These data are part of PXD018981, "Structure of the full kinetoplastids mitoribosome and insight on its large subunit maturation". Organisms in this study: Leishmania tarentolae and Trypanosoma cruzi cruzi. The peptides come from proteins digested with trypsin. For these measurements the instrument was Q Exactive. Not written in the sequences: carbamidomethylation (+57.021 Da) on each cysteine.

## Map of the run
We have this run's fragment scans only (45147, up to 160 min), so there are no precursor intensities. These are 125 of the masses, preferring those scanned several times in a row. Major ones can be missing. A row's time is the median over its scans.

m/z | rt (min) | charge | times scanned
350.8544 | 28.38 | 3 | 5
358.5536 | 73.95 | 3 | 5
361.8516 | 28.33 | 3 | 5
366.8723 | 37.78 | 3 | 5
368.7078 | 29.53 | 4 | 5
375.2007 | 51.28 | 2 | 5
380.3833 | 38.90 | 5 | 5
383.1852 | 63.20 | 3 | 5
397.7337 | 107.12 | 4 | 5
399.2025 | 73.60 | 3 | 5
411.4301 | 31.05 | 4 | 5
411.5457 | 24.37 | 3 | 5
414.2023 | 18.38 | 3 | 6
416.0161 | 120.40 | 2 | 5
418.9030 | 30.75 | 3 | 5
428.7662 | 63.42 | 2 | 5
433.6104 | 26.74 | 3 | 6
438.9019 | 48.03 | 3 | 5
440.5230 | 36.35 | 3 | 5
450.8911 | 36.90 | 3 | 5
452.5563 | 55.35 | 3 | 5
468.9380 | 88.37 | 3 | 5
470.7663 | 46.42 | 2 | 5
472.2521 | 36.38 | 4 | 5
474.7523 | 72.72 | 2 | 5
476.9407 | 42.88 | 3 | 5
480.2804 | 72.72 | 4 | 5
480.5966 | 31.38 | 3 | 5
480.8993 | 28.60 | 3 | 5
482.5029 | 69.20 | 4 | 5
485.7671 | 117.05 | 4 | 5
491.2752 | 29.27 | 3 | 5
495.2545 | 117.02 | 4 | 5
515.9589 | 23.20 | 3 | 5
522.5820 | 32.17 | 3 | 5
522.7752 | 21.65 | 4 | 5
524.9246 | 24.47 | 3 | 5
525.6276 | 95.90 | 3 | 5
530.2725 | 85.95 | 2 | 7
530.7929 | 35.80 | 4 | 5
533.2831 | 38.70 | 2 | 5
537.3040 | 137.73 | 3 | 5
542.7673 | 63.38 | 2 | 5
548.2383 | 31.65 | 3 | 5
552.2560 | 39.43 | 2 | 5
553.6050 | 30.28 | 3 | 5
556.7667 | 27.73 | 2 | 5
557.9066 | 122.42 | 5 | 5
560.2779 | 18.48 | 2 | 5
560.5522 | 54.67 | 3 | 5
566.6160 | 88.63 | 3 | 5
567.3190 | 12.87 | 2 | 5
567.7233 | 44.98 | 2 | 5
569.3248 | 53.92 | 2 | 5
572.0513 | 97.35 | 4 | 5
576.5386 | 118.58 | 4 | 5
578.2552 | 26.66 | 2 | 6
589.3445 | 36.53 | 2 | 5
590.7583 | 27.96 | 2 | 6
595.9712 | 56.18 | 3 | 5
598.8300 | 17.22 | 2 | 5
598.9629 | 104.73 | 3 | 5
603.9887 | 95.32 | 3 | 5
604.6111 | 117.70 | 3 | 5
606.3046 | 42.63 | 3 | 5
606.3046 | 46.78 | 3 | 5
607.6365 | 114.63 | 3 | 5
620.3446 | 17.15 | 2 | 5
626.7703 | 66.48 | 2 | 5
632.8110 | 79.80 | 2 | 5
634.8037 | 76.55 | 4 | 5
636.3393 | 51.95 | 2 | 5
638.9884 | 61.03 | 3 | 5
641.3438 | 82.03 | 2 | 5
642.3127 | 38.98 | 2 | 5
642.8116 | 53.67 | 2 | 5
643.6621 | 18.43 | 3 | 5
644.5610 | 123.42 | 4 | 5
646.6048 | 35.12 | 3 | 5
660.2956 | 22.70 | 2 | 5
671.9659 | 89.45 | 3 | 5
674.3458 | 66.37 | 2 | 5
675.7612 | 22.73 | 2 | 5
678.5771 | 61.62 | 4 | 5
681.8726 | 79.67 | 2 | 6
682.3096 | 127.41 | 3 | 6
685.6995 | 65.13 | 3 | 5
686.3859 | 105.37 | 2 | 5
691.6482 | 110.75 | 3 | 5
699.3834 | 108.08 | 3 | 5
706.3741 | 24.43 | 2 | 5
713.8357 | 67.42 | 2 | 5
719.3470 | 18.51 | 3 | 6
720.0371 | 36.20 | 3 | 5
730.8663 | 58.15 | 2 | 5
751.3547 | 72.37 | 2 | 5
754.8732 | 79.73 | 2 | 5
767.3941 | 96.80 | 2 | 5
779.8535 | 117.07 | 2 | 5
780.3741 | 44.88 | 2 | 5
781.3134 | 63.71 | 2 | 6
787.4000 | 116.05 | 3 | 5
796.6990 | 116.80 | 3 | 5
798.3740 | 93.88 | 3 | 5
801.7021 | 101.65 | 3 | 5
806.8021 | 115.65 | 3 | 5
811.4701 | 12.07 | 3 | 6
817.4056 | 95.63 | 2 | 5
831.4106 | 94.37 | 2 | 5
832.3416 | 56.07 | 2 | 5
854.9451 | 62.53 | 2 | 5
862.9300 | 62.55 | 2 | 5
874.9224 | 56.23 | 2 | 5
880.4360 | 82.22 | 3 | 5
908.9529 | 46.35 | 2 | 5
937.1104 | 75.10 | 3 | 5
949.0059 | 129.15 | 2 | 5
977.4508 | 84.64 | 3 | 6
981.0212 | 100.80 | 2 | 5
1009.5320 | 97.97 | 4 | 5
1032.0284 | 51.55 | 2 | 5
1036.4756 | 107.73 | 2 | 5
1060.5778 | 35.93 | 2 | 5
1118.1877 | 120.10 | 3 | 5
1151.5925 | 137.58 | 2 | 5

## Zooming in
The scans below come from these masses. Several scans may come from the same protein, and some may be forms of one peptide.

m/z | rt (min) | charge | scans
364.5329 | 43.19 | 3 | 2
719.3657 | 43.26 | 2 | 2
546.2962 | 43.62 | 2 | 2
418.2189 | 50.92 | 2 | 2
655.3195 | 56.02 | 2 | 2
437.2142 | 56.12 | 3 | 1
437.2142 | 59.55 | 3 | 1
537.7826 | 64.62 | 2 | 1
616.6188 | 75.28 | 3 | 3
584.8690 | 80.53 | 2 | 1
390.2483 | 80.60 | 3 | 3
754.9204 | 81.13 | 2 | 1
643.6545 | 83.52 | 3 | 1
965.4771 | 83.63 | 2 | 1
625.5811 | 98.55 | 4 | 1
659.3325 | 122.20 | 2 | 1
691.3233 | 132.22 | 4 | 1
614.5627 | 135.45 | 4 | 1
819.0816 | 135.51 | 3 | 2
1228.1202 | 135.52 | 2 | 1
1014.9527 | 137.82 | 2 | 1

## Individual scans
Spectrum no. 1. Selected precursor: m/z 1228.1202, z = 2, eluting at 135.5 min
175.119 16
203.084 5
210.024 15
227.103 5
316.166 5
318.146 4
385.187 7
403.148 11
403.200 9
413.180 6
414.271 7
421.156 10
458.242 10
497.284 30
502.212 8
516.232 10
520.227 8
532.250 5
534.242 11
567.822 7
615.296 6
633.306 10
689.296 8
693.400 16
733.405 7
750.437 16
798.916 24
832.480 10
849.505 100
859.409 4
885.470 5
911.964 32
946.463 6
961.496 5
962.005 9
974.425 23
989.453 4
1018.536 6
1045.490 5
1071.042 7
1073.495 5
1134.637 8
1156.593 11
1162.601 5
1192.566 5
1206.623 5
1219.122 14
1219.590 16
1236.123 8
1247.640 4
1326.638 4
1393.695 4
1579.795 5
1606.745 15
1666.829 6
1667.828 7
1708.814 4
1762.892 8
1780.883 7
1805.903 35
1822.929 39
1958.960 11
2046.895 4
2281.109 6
Candidate: MALSMVPEWFEVADVPRPPQR
Probability: 99%
Annotated peaks: y1 at 175.119, b2 at 203.084, internal PE at 227.103, b3 at 316.166, internal SMV at 318.146, b4-H2O at 385.187, b4 at 403.200, internal PEW at 413.180, y4 at 497.284, b5-H2O at 516.232, b5 at 534.242, y10++ at 567.822, b6-H2O at 615.296, b6 at 633.306, internal PEWFE at 689.296, y6-NH3 at 733.405, y6 at 750.437, y13++ at 798.916, y7-NH3 at 832.480, y7 at 849.505, b8 at 859.409, y15++ at 911.964, y16++ at 961.496, y16++ M+1 at 962.005, y9-NH3 at 1018.536, b9 at 1045.490, y10 at 1134.637, y20++ at 1162.601, b10 at 1192.566, precursor-H2O++ at 1219.122, precursor-NH3++ at 1219.590, y13-NH3 at 1579.795, b14 at 1606.745, y14-NH3 at 1708.814, y15-NH3 at 1805.903, y15 at 1822.929, b17 at 1958.960, b20 at 2281.109

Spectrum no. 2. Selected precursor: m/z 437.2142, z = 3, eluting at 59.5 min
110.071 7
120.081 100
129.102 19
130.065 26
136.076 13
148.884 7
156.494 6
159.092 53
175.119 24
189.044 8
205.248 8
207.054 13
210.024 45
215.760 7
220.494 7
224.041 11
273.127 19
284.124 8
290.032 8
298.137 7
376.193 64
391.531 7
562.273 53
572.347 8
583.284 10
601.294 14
Candidate: KQQDTFWSNR
Probability: 90%
Annotated peaks: b2-H2O++ at 120.081, W immonium at 159.092, y1 at 175.119, y4-NH3++ at 273.127, y3 at 376.193, y4 at 562.273, b5-H2O at 583.284, b5 at 601.294

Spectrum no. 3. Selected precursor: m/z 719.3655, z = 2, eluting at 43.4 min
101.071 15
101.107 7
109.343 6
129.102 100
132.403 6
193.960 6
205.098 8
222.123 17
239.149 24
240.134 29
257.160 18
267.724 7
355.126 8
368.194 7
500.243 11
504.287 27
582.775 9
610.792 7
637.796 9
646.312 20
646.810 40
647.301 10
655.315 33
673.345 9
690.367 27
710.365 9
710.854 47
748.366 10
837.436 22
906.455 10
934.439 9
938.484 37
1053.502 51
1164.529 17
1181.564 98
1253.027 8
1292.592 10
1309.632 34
Candidate: KQQDTFWSNRK
Probability: 99%
Annotated peaks: Q immonium at 101.071, a1 at 101.107, y1-H2O at 129.102, b2-H2O at 239.149, b2-NH3 at 240.134, b2 at 257.160, b3-NH3 at 368.194, b4 at 500.243, y4 at 504.287, y9-NH3++ at 582.775, b10-NH3++ at 637.796, b10++ at 646.312, y10-NH3++ at 646.810, y10++ at 655.315, y5-NH3 at 673.345, y5 at 690.367, precursor-H2O++ at 710.365, precursor-NH3++ at 710.854, b6 at 748.366, y6 at 837.436, b7 at 934.439, y7 at 938.484, y8 at 1053.502, y9-NH3 at 1164.529, y9 at 1181.564, y10-NH3 at 1292.592, y10 at 1309.632

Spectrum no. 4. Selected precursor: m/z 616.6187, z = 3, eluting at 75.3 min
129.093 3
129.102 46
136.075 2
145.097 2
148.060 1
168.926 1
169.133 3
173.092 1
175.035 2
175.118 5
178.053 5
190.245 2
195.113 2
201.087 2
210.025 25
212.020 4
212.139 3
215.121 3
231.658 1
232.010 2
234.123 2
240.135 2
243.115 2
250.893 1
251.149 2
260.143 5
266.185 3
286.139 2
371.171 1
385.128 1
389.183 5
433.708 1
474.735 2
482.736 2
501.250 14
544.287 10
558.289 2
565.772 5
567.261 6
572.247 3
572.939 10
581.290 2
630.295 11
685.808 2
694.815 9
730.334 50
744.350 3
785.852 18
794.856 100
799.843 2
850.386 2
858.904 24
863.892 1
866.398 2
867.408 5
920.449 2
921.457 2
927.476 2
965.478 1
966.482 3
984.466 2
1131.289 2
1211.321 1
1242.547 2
Candidate: MKEAEEETRYMQFR
Probability: 99%
Annotated peaks: Y immonium at 136.075, internal EA-CO at 173.092, y1 at 175.118, internal EA at 201.087, b2-NH3 at 243.115, b2 at 260.143, b3-H2O at 371.171, b3 at 389.183, y7++ at 501.250, y8++ at 565.772, y13+++ at 572.939, y4 at 581.290, y9++ at 630.295, y10-H2O++ at 685.808, y10++ at 694.815, y11++ at 730.334, y5 at 744.350, y12-H2O++ at 785.852, y12++ at 794.856, y13-NH3++ at 850.386, y13++ at 858.904, y7-NH3 at 984.466, y9-NH3 at 1242.547

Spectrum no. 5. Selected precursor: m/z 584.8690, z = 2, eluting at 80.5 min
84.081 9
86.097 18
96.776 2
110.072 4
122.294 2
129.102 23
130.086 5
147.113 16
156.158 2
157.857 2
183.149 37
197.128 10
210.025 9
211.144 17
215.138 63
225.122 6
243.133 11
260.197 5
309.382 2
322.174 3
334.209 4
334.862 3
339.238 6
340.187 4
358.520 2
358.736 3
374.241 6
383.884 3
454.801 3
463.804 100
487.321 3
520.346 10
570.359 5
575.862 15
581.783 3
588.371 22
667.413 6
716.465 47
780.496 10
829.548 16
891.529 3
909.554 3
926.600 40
Candidate: ELPIKTINIK
Probability: 99%
Annotated peaks: K-NH3 immonium at 84.081, L/I immonium at 86.097, y1-H2O at 129.102, y1-NH3 at 130.086, y1 at 147.113, internal LP-CO at 183.149, internal LP at 211.144, a2 at 215.138, b2-H2O at 225.122, b2 at 243.133, y2 at 260.197, b3-H2O at 322.174, internal PIK at 339.238, b3 at 340.187, y6++ at 358.736, y3 at 374.241, y8-H2O++ at 454.801, y8++ at 463.804, y4 at 487.321, y9++ at 520.346, y5-H2O at 570.359, precursor-H2O++ at 575.862, y5 at 588.371, internal PIKTIN at 667.413, y6 at 716.465, y7 at 829.548, b8-H2O at 891.529, y8 at 926.600

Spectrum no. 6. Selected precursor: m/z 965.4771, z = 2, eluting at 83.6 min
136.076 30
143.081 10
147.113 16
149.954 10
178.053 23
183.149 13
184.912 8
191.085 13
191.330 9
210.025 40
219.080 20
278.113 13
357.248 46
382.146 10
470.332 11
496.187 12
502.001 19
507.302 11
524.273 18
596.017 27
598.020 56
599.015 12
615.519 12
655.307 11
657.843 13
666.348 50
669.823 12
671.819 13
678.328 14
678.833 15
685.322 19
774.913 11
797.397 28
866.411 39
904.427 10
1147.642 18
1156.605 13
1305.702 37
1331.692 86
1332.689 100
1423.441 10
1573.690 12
Candidate: SMYNQGTMTSTKELPIK isolated at M+1
Probability: 80%
Alternative assignments: SMYNQ(+0.98)GTMTSTKELPIK - 15%
Annotated peaks, assuming the first: Y immonium at 136.076, y1 at 147.113, a2 at 191.085, b2 at 219.080, y3 at 357.248, b3 at 382.146, y4 at 470.332, b4 at 496.187, y10 at 1147.642, y12 at 1305.702

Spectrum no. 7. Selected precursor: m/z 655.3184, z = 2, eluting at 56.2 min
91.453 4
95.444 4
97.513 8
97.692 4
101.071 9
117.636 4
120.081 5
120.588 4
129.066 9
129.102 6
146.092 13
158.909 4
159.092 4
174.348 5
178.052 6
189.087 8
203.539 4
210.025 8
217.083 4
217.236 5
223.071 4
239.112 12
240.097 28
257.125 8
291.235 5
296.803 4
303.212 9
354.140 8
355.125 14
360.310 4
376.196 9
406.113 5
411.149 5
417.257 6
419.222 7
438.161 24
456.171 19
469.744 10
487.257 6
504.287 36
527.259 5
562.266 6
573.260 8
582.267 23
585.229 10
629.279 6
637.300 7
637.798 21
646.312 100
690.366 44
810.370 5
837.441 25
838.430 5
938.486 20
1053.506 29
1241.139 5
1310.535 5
Against scan 3, this peptide measures about 128.09 Da lighter. Recurring here: scan 3's y4, y5, y6, y7 and y8. Moved by the same mass, divided by the ion's charge: that scan's b10++ to 582.267 (b9++ here).
Candidate: QQDTFWSNRK
Probability: 99%
Annotated peaks: a1 at 101.071, F immonium at 120.081, y1-H2O at 129.102, W immonium at 159.092, internal DT-CO at 189.087, internal DT at 217.083, b2-H2O at 239.112, b2-NH3 at 240.097, b2 at 257.125, y2 at 303.212, b3-H2O at 354.140, b3-NH3 at 355.125, y3 at 417.257, y6++ at 419.222, b4-NH3 at 456.171, y7++ at 469.744, y4-NH3 at 487.257, y4 at 504.287, y8++ at 527.259, b9-H2O++ at 573.260, b9++ at 582.267, precursor-H2O++ at 646.312, y5 at 690.366, y6 at 837.441, y7 at 938.486, y8 at 1053.506

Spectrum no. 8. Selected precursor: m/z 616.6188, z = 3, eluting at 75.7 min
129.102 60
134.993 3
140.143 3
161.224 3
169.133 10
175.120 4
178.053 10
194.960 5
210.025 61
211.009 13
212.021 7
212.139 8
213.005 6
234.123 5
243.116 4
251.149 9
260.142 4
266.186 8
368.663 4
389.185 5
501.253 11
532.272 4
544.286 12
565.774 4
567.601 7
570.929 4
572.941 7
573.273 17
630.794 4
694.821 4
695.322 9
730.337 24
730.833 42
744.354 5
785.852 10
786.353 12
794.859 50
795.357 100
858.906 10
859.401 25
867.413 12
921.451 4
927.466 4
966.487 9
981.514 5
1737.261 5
Same precursor as scan 4 and at about the same time. Recurring here: scan 4's y5, y7++, y8++, y10++, y11++, y12++, y13++ and y13+++.
Candidate: MKEAEEETRYMQFR
Probability: 99%
Annotated peaks: y1 at 175.120, b2-NH3 at 243.116, b2 at 260.142, b3 at 389.185, y7++ at 501.253, y8++ at 565.774, y13+++ at 572.941, y10++ at 694.821, y11++ at 730.337, y11++ M+1 at 730.833, y5 at 744.354, y12-H2O++ at 785.852, y12-NH3++ at 786.353, y12++ at 794.859, y13++ at 858.906

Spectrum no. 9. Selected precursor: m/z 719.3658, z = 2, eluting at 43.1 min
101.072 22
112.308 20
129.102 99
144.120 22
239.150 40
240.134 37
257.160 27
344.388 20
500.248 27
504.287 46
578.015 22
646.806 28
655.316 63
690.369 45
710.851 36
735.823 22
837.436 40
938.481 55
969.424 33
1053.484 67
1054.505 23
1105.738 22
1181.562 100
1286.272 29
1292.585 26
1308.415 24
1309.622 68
Same precursor as scan 3 and at about the same time. Recurring here: scan 3's b4, y4, y5, y6, y7, y9, y10 and y10++.
Candidate: KQQDTFWSNRK
Probability: 99%
Annotated peaks: Q immonium at 101.072, y1-H2O at 129.102, b2-H2O at 239.150, b2-NH3 at 240.134, b2 at 257.160, b4 at 500.248, y4 at 504.287, y10-NH3++ at 646.806, y10++ at 655.316, y5 at 690.369, precursor-NH3++ at 710.851, y6 at 837.436, y7 at 938.481, y9 at 1181.562, y10-NH3 at 1292.585, y10 at 1309.622

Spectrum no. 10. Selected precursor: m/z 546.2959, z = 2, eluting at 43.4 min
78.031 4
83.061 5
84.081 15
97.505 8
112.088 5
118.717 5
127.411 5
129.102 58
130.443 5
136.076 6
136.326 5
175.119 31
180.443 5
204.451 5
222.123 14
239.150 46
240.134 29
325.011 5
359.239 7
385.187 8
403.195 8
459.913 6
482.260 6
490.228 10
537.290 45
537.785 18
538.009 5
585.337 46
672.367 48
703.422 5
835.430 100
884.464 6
Candidate: QKYSPEALR
Probability: 99%
Annotated peaks: K-NH3 immonium at 84.081, R-NH3 immonium at 112.088, Y immonium at 136.076, y1 at 175.119, b2-H2O at 239.150, b2-NH3 at 240.134, y3 at 359.239, b3-NH3 at 403.195, y8++ at 482.260, b4-NH3 at 490.228, precursor-H2O++ at 537.290, precursor-NH3++ at 537.785, y5 at 585.337, y6 at 672.367, y7 at 835.430

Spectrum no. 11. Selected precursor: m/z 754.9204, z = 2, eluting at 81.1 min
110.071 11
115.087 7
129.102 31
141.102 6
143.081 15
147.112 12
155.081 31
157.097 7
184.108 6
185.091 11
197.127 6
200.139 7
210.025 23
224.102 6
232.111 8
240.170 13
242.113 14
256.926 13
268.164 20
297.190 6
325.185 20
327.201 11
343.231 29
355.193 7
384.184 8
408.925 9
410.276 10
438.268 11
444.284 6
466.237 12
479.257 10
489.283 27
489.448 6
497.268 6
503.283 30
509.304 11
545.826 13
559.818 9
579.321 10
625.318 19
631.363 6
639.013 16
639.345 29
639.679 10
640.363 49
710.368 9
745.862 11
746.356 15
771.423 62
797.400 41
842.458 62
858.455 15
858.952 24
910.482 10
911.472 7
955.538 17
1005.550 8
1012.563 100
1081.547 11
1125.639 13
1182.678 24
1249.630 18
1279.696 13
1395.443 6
Candidate: AASPGIGIAPETTPVK
Probability: 99%
Annotated peaks: a2 at 115.087, y1-H2O at 129.102, b2 at 143.081, y1 at 147.112, internal SPG-H2O at 224.102, internal SPG at 242.113, internal PGI at 268.164, internal PGIG at 325.185, y3 at 343.231, internal SPGI at 355.193, b5 at 384.184, internal PGIGI at 438.268, y4 at 444.284, b6-H2O at 479.257, b6 at 497.268, internal PGIGIA at 509.304, internal PETTPV at 625.318, y13-H2O++ at 631.363, y13++ at 640.363, y7 at 771.423, y8 at 842.458, y9 at 955.538, y10 at 1012.563, y11 at 1125.639, y12 at 1182.678

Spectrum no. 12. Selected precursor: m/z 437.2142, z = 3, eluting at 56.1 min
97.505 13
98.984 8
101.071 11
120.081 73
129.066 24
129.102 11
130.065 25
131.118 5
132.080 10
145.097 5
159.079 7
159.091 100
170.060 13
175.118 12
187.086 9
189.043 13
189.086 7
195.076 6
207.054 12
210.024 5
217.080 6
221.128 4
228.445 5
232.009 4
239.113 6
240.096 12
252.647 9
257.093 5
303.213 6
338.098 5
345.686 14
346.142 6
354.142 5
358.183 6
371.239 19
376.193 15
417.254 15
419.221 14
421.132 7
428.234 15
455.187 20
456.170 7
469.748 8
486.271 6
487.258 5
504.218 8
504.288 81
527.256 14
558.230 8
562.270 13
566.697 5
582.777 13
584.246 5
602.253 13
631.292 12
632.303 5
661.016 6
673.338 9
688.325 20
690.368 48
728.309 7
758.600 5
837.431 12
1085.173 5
Same neutral mass as scan 7, in a different charge state and at about the same time. The peaks in common include that scan's y2, y3, y4, y5, y6, y6++, y7++ and y8++.
Candidate: QQDTFWSNRK
Probability: 99%
Annotated peaks: a1 at 101.071, F immonium at 120.081, y1-H2O at 129.102, W immonium at 159.091, internal DT-CO at 189.086, internal DT at 217.080, b2-H2O at 239.113, b2-NH3 at 240.096, y4++ at 252.647, y2 at 303.213, y5++ at 345.686, b3-H2O at 354.142, internal SNR at 358.183, y3 at 417.254, y6++ at 419.221, b4-H2O at 455.187, b4-NH3 at 456.170, y7++ at 469.748, y4-H2O at 486.271, y4-NH3 at 487.258, y4 at 504.288, y8++ at 527.256, y9-NH3++ at 582.777, b5-H2O at 602.253, y5-NH3 at 673.338, y5 at 690.368, y6 at 837.431

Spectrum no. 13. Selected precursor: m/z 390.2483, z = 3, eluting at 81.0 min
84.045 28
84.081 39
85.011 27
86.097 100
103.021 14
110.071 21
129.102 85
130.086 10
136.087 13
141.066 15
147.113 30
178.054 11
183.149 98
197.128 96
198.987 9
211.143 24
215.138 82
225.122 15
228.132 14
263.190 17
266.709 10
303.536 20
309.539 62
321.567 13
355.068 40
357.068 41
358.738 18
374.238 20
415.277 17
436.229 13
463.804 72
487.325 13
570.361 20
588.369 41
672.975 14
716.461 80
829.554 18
The same neutral mass as scan 5, at another charge and at about the same time. Shared peaks include scan 5's y1, y3, y4, y5, y6, y6++, y7 and y8++.
Candidate: ELPIKTINIK
Probability: 99%
Annotated peaks: E-H2O immonium at 84.045, K-NH3 immonium at 84.081, L/I immonium at 86.097, y1-H2O at 129.102, y1-NH3 at 130.086, y1 at 147.113, internal LP-CO at 183.149, internal LP at 211.143, a2 at 215.138, b2-H2O at 225.122, internal IN at 228.132, y8+++ at 309.539, y6++ at 358.738, y3 at 374.238, y7++ at 415.277, y8++ at 463.804, y4 at 487.325, y5-H2O at 570.361, y5 at 588.369, y6 at 716.461, y7 at 829.554

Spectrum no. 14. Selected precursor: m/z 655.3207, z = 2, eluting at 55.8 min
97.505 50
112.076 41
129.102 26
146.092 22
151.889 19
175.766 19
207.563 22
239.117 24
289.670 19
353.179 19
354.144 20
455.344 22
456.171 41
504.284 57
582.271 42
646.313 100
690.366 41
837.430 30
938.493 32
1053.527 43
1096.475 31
Same precursor as scan 7 and at about the same time. Shared peaks include that scan's b9++, y4, y5, y6, y7 and y8.
Candidate: QQDTFWSNRK
Probability: 99%
Annotated peaks: y1-H2O at 129.102, b2-H2O at 239.117, b3-H2O at 354.144, b4-NH3 at 456.171, y4 at 504.284, b9++ at 582.271, precursor-H2O++ at 646.313, y5 at 690.366, y6 at 837.430, y7 at 938.493, y8 at 1053.527

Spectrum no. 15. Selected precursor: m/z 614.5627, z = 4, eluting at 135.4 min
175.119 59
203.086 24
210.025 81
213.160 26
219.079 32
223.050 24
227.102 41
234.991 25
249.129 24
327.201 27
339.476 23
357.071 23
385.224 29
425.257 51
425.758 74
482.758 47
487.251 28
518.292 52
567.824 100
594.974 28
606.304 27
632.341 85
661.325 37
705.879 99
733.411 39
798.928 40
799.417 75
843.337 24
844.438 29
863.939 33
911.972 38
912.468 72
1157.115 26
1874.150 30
The same neutral mass as scan 1, in a different charge state and at about the same time. The peaks in common include that scan's b2, y1, y10++, y13++ and y15++.
Candidate: MALSMVPEWFEVADVPRPPQR
Probability: 99%
Annotated peaks: y1 at 175.119, b2 at 203.086, internal SM at 219.079, internal PE at 227.102, y5++ at 327.201, y7++ at 425.257, y9++ at 518.292, y10++ at 567.824, y11++ at 632.341, y12++ at 705.879, y6-NH3 at 733.411, y13++ at 798.928, y15++ at 911.972, y15++ M+1 at 912.468

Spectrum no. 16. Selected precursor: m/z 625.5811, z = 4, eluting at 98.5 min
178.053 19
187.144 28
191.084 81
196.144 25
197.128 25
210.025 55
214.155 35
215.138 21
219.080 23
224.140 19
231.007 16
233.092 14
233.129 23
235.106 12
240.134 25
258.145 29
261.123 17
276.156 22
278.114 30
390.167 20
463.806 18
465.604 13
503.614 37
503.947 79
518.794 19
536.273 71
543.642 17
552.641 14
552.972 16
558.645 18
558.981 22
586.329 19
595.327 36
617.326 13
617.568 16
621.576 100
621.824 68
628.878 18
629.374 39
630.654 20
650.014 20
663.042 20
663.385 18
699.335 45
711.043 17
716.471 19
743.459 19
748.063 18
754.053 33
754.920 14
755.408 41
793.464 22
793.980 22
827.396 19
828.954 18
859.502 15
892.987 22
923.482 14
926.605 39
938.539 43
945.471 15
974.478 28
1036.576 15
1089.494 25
Candidate: SMYNQGTMTSTKELPIKTINIK isolated at M+1
Probability: 60%
Annotated peaks: a2 at 191.084, b2 at 219.080, y8++ at 463.806, y6 at 716.471, y8 at 926.605

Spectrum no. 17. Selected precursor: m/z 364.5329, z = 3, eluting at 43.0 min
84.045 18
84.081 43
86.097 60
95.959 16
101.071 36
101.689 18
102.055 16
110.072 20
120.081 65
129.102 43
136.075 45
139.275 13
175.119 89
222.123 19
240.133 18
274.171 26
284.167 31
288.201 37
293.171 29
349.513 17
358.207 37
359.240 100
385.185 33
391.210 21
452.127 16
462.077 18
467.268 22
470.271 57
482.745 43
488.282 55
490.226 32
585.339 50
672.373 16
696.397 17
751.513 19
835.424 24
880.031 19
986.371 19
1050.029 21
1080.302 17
The same neutral mass as scan 10, in a different charge state and at about the same time. Shared peaks include that scan's y1, y3, y5, y6 and y7.
Candidate: QKYSPEALR
Probability: 99%
Annotated peaks: E-H2O immonium at 84.045, K-NH3 immonium at 84.081, L/I immonium at 86.097, a1 at 101.071, E immonium at 102.055, b2-H2O++ at 120.081, Y immonium at 136.075, y1 at 175.119, b2-NH3 at 240.133, y5-H2O++ at 284.167, y2 at 288.201, y5++ at 293.171, y3 at 359.240, y4-H2O at 470.271, y4 at 488.282, b4-NH3 at 490.226, y5 at 585.339, y6 at 672.373, y7 at 835.424

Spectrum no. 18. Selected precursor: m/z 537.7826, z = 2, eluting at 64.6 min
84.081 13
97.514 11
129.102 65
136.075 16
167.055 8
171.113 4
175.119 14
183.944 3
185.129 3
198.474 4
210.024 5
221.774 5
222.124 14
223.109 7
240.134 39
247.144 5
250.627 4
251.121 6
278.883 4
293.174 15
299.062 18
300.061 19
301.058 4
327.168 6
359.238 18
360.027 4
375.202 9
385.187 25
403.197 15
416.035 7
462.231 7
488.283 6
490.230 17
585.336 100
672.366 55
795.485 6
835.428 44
Compared with scan 17, this peptide measures about 17.03 Da lighter. The peaks in common include that scan's y1, y3, y4, y5, y5++, y6 and y7.
Candidate: (-17.03)-QKYSPEALR
Probability: 99%
Annotated peaks: K-NH3 immonium at 84.081, Y immonium at 136.075, y1 at 175.119, internal AL at 185.129, b2-H2O at 222.124, b2-NH3 at 223.109, b2 at 240.134, y5++ at 293.174, y3 at 359.238, a3 at 375.202, b3-H2O at 385.187, b3 at 403.197, a4 at 462.231, y4 at 488.283, b4 at 490.230, y5 at 585.336, y6 at 672.366, y7 at 835.428

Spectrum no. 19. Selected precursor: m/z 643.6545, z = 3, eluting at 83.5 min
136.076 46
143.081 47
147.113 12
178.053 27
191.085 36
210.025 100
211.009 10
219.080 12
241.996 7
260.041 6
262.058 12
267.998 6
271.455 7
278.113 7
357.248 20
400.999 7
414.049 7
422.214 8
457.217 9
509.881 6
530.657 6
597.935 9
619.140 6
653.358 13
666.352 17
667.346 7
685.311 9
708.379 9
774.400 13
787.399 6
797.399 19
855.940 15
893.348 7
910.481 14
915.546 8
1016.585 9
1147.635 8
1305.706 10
Candidate: SMYNQGTMTSTKELPIK
Probability: 99%
Annotated peaks: Y immonium at 136.076, y1 at 147.113, a2 at 191.085, b2 at 219.080, y3 at 357.248, y12++ at 653.358, y13-H2O++ at 708.379, y14++ at 774.400, y15++ at 855.940, y8 at 915.546, y9 at 1016.585, y10 at 1147.635, y12 at 1305.706

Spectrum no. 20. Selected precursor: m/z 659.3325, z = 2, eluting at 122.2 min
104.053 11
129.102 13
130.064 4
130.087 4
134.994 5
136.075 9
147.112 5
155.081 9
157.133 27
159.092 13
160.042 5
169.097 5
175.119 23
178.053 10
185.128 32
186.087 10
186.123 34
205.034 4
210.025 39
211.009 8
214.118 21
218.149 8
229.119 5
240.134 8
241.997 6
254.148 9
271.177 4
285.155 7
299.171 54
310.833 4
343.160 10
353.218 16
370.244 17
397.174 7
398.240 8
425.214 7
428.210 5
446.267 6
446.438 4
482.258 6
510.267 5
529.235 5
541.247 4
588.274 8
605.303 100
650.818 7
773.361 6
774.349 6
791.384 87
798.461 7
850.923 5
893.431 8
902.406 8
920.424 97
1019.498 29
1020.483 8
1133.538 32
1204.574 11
Candidate: LANVEWPFGER
Probability: 99%
Annotated peaks: a2 at 157.133, W immonium at 159.092, y1 at 175.119, b2 at 185.128, internal AN at 186.087, internal NV-CO at 186.123, internal NV at 214.118, internal VE at 229.119, a3 at 271.177, internal ANV at 285.155, b3 at 299.171, internal NVE at 343.160, a4 at 370.244, b4 at 398.240, y5-NH3 at 588.274, y5 at 605.303, precursor-NH3++ at 650.818, y6 at 791.384, y7 at 920.424, y8 at 1019.498, y9 at 1133.538, y10 at 1204.574

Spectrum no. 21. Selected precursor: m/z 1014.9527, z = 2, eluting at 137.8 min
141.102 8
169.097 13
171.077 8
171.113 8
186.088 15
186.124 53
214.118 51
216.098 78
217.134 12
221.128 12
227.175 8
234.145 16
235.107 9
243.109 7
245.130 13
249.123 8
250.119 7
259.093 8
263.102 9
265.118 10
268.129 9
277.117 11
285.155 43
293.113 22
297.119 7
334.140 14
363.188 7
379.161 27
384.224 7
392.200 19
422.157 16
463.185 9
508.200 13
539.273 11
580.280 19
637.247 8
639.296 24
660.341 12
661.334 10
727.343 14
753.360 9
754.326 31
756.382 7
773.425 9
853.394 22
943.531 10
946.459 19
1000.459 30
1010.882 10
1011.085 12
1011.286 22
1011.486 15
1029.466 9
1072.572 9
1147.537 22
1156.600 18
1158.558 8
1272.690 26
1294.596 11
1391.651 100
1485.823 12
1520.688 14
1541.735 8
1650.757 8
Candidate: TNYEEPFFFVDFEESK isolated at M+1
Probability: 99%
Annotated peaks: b2 at 216.098, y2 at 234.145, y3 at 363.188, b3 at 379.161, internal YEE at 422.157, b4 at 508.200, b5 at 637.247, y5 at 639.296, internal PFFFVD at 753.360, y6 at 754.326, y7 at 853.394, y8 at 1000.459, y9 at 1147.537, y10 at 1294.596, y11 at 1391.651, y12 at 1520.688

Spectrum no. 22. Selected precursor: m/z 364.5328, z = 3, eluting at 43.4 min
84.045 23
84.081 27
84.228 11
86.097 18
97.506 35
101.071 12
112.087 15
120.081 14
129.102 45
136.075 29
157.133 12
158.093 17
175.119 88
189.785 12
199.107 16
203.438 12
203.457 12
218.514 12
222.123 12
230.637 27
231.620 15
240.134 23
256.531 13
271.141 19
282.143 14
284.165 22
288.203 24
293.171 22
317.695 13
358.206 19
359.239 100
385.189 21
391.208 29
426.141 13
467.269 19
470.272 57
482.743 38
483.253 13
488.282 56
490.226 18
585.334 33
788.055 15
The same precursor as scan 17 and at about the same time. Shared peaks include that scan's y1, y2, y3, y4, y5 and y5++.
Candidate: QKYSPEALR
Probability: 99%
Annotated peaks: E-H2O immonium at 84.045, K-NH3 immonium at 84.081, L/I immonium at 86.097, a1 at 101.071, R-NH3 immonium at 112.087, b2-H2O++ at 120.081, Y immonium at 136.075, y1-NH3 at 158.093, y1 at 175.119, b2-NH3 at 240.134, y5-H2O++ at 284.165, y2 at 288.203, y5++ at 293.171, y3 at 359.239, y4-H2O at 470.272, y4 at 488.282, b4-NH3 at 490.226, y5 at 585.334

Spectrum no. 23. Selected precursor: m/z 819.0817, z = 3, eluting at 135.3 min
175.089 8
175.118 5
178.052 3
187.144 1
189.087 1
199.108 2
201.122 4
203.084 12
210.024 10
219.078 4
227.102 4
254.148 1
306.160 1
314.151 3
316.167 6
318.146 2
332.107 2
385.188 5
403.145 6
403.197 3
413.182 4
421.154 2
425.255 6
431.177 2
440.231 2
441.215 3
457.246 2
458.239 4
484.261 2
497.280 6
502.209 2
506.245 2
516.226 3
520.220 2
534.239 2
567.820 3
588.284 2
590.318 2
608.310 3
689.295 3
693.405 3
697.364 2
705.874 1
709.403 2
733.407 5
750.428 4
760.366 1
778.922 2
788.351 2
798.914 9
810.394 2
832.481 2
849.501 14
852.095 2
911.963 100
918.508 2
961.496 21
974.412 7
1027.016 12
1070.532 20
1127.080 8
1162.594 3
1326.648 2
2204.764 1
The same neutral mass as scan 15, in a different charge state and at about the same time. The peaks in common include that scan's b2, y1, y7++, y10++, y12++, y13++ and y15++.
Candidate: MALSMVPEWFEVADVPRPPQR
Probability: 99%
Annotated peaks: a2 at 175.089, y1 at 175.118, internal PE-CO at 199.108, internal LS at 201.122, b2 at 203.084, internal SM at 219.078, internal PE at 227.102, b3 at 316.167, internal SMV at 318.146, b4-H2O at 385.188, b4 at 403.197, internal PEW at 413.182, y7++ at 425.255, y4 at 497.280, a5 at 506.245, b5-H2O at 516.226, b5 at 534.239, y10++ at 567.820, y12-NH3++ at 697.364, y12++ at 705.874, y6-NH3 at 733.407, y6 at 750.428, y13++ at 798.914, y7-NH3 at 832.481, y7 at 849.501, y15++ at 911.963, y16++ at 961.496, y17++ at 1027.016, y18++ at 1070.532, y19++ at 1127.080, y20++ at 1162.594

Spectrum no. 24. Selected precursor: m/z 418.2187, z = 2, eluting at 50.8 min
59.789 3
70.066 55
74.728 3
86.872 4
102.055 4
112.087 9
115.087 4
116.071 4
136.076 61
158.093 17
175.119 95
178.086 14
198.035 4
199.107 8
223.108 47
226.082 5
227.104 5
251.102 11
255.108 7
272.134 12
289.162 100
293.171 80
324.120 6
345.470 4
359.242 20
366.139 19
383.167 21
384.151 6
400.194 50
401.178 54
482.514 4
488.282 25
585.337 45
Relative to scan 22, the neutral mass is about 256.15 Da lighter. Shared peaks include scan 22's y1, y3, y4, y5 and y5++.
Candidate: YSPEALR
Probability: 95%
Annotated peaks: P immonium at 70.066, E immonium at 102.055, R-NH3 immonium at 112.087, Y immonium at 136.076, y1-NH3 at 158.093, y1 at 175.119, internal PE-CO at 199.107, a2 at 223.108, internal PE at 227.104, b2 at 251.102, y5++ at 293.171, y3 at 359.242, y4 at 488.282, y5 at 585.337

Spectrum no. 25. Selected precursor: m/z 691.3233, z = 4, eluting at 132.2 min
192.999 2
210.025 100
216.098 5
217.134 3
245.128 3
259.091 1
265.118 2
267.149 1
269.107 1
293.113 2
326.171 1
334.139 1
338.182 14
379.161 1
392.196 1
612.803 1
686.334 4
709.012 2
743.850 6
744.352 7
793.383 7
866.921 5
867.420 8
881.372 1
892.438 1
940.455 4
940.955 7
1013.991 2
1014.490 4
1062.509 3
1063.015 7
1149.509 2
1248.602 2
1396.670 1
Candidate: TNYEEPFFFVDFEESKAARDYR isolated at M+2
Probability: 99%
Annotated peaks: b2 at 216.098, y2 at 338.182, b3 at 379.161, internal PFF at 392.196, y10++ at 612.803, y11++ at 686.334, y12++ at 743.850, y12++ M+1 at 744.352, y13++ at 793.383, y14++ at 866.921, y14++ M+1 at 867.420, b7 at 881.372, y15++ at 940.455, y15++ M+1 at 940.955, y16++ at 1013.991, y16++ M+1 at 1014.490, y17++ at 1062.509, y17++ M+1 at 1063.015

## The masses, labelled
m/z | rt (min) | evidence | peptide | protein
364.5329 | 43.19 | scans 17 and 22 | QKYSPEALR | Uncharacterized protein (A0A2V2XEP6)
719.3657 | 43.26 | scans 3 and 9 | KQQDTFWSNRK | Uncharacterized protein (A0A2V2XEP6)
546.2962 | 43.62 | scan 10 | QKYSPEALR | Uncharacterized protein (A0A2V2XEP6)
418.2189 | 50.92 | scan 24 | YSPEALR | Uncharacterized protein (A0A2V2XEP6)
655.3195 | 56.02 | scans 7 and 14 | QQDTFWSNRK | Uncharacterized protein (A0A2V2XEP6)
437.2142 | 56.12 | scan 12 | QQDTFWSNRK | Uncharacterized protein (A0A2V2XEP6)
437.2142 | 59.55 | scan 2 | KQQDTFWSNR | Uncharacterized protein (A0A2V2XEP6)
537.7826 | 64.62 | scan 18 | (-17.03)-QKYSPEALR | Uncharacterized protein (A0A2V2XEP6)
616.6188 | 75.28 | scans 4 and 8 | MKEAEEETRYMQFR | Uncharacterized protein (A0A2V2XEP6)
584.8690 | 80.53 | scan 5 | ELPIKTINIK | Uncharacterized protein (A0A2V2XEP6)
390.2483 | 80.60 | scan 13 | ELPIKTINIK | Uncharacterized protein (A0A2V2XEP6)
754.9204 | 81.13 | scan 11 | AASPGIGIAPETTPVK | Uncharacterized protein (A0A2V2XEP6)
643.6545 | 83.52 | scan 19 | SMYNQGTMTSTKELPIK | Uncharacterized protein (A0A2V2XEP6)
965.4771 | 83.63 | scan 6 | SMYNQGTMTSTKELPIK isolated at M+1 (uncertain) | Uncharacterized protein (A0A2V2XEP6)
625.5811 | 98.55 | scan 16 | SMYNQGTMTSTKELPIKTINIK isolated at M+1 (uncertain) | Uncharacterized protein (A0A2V2XEP6), if the peptide is right
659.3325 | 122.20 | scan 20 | LANVEWPFGER | Uncharacterized protein (A0A2V2XEP6)
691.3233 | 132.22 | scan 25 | TNYEEPFFFVDFEESKAARDYR isolated at M+2 | Uncharacterized protein (A0A2V2XEP6)
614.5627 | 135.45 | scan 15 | MALSMVPEWFEVADVPRPPQR | Uncharacterized protein (A0A2V2XEP6)
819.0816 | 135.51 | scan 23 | MALSMVPEWFEVADVPRPPQR | Uncharacterized protein (A0A2V2XEP6)
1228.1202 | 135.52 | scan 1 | MALSMVPEWFEVADVPRPPQR | Uncharacterized protein (A0A2V2XEP6)
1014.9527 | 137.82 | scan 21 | TNYEEPFFFVDFEESK isolated at M+1 | Uncharacterized protein (A0A2V2XEP6)

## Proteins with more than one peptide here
- Scans 1, 2, 3, 4, 5, 6, 7, 8, 9, 10, 11, 12, 13, 14, 15, 17, 18, 19, 20, 21, 22, 23, 24 and 25: 13 peptides of Uncharacterized protein (C3747_10g569, A0A2V2XEP6, Trypanosoma cruzi). These scans cover residues 9-24, 73-102, 130-140, 145-166, 183-207 and 215-236 of its 241 residues. Scan 16 may belong here too.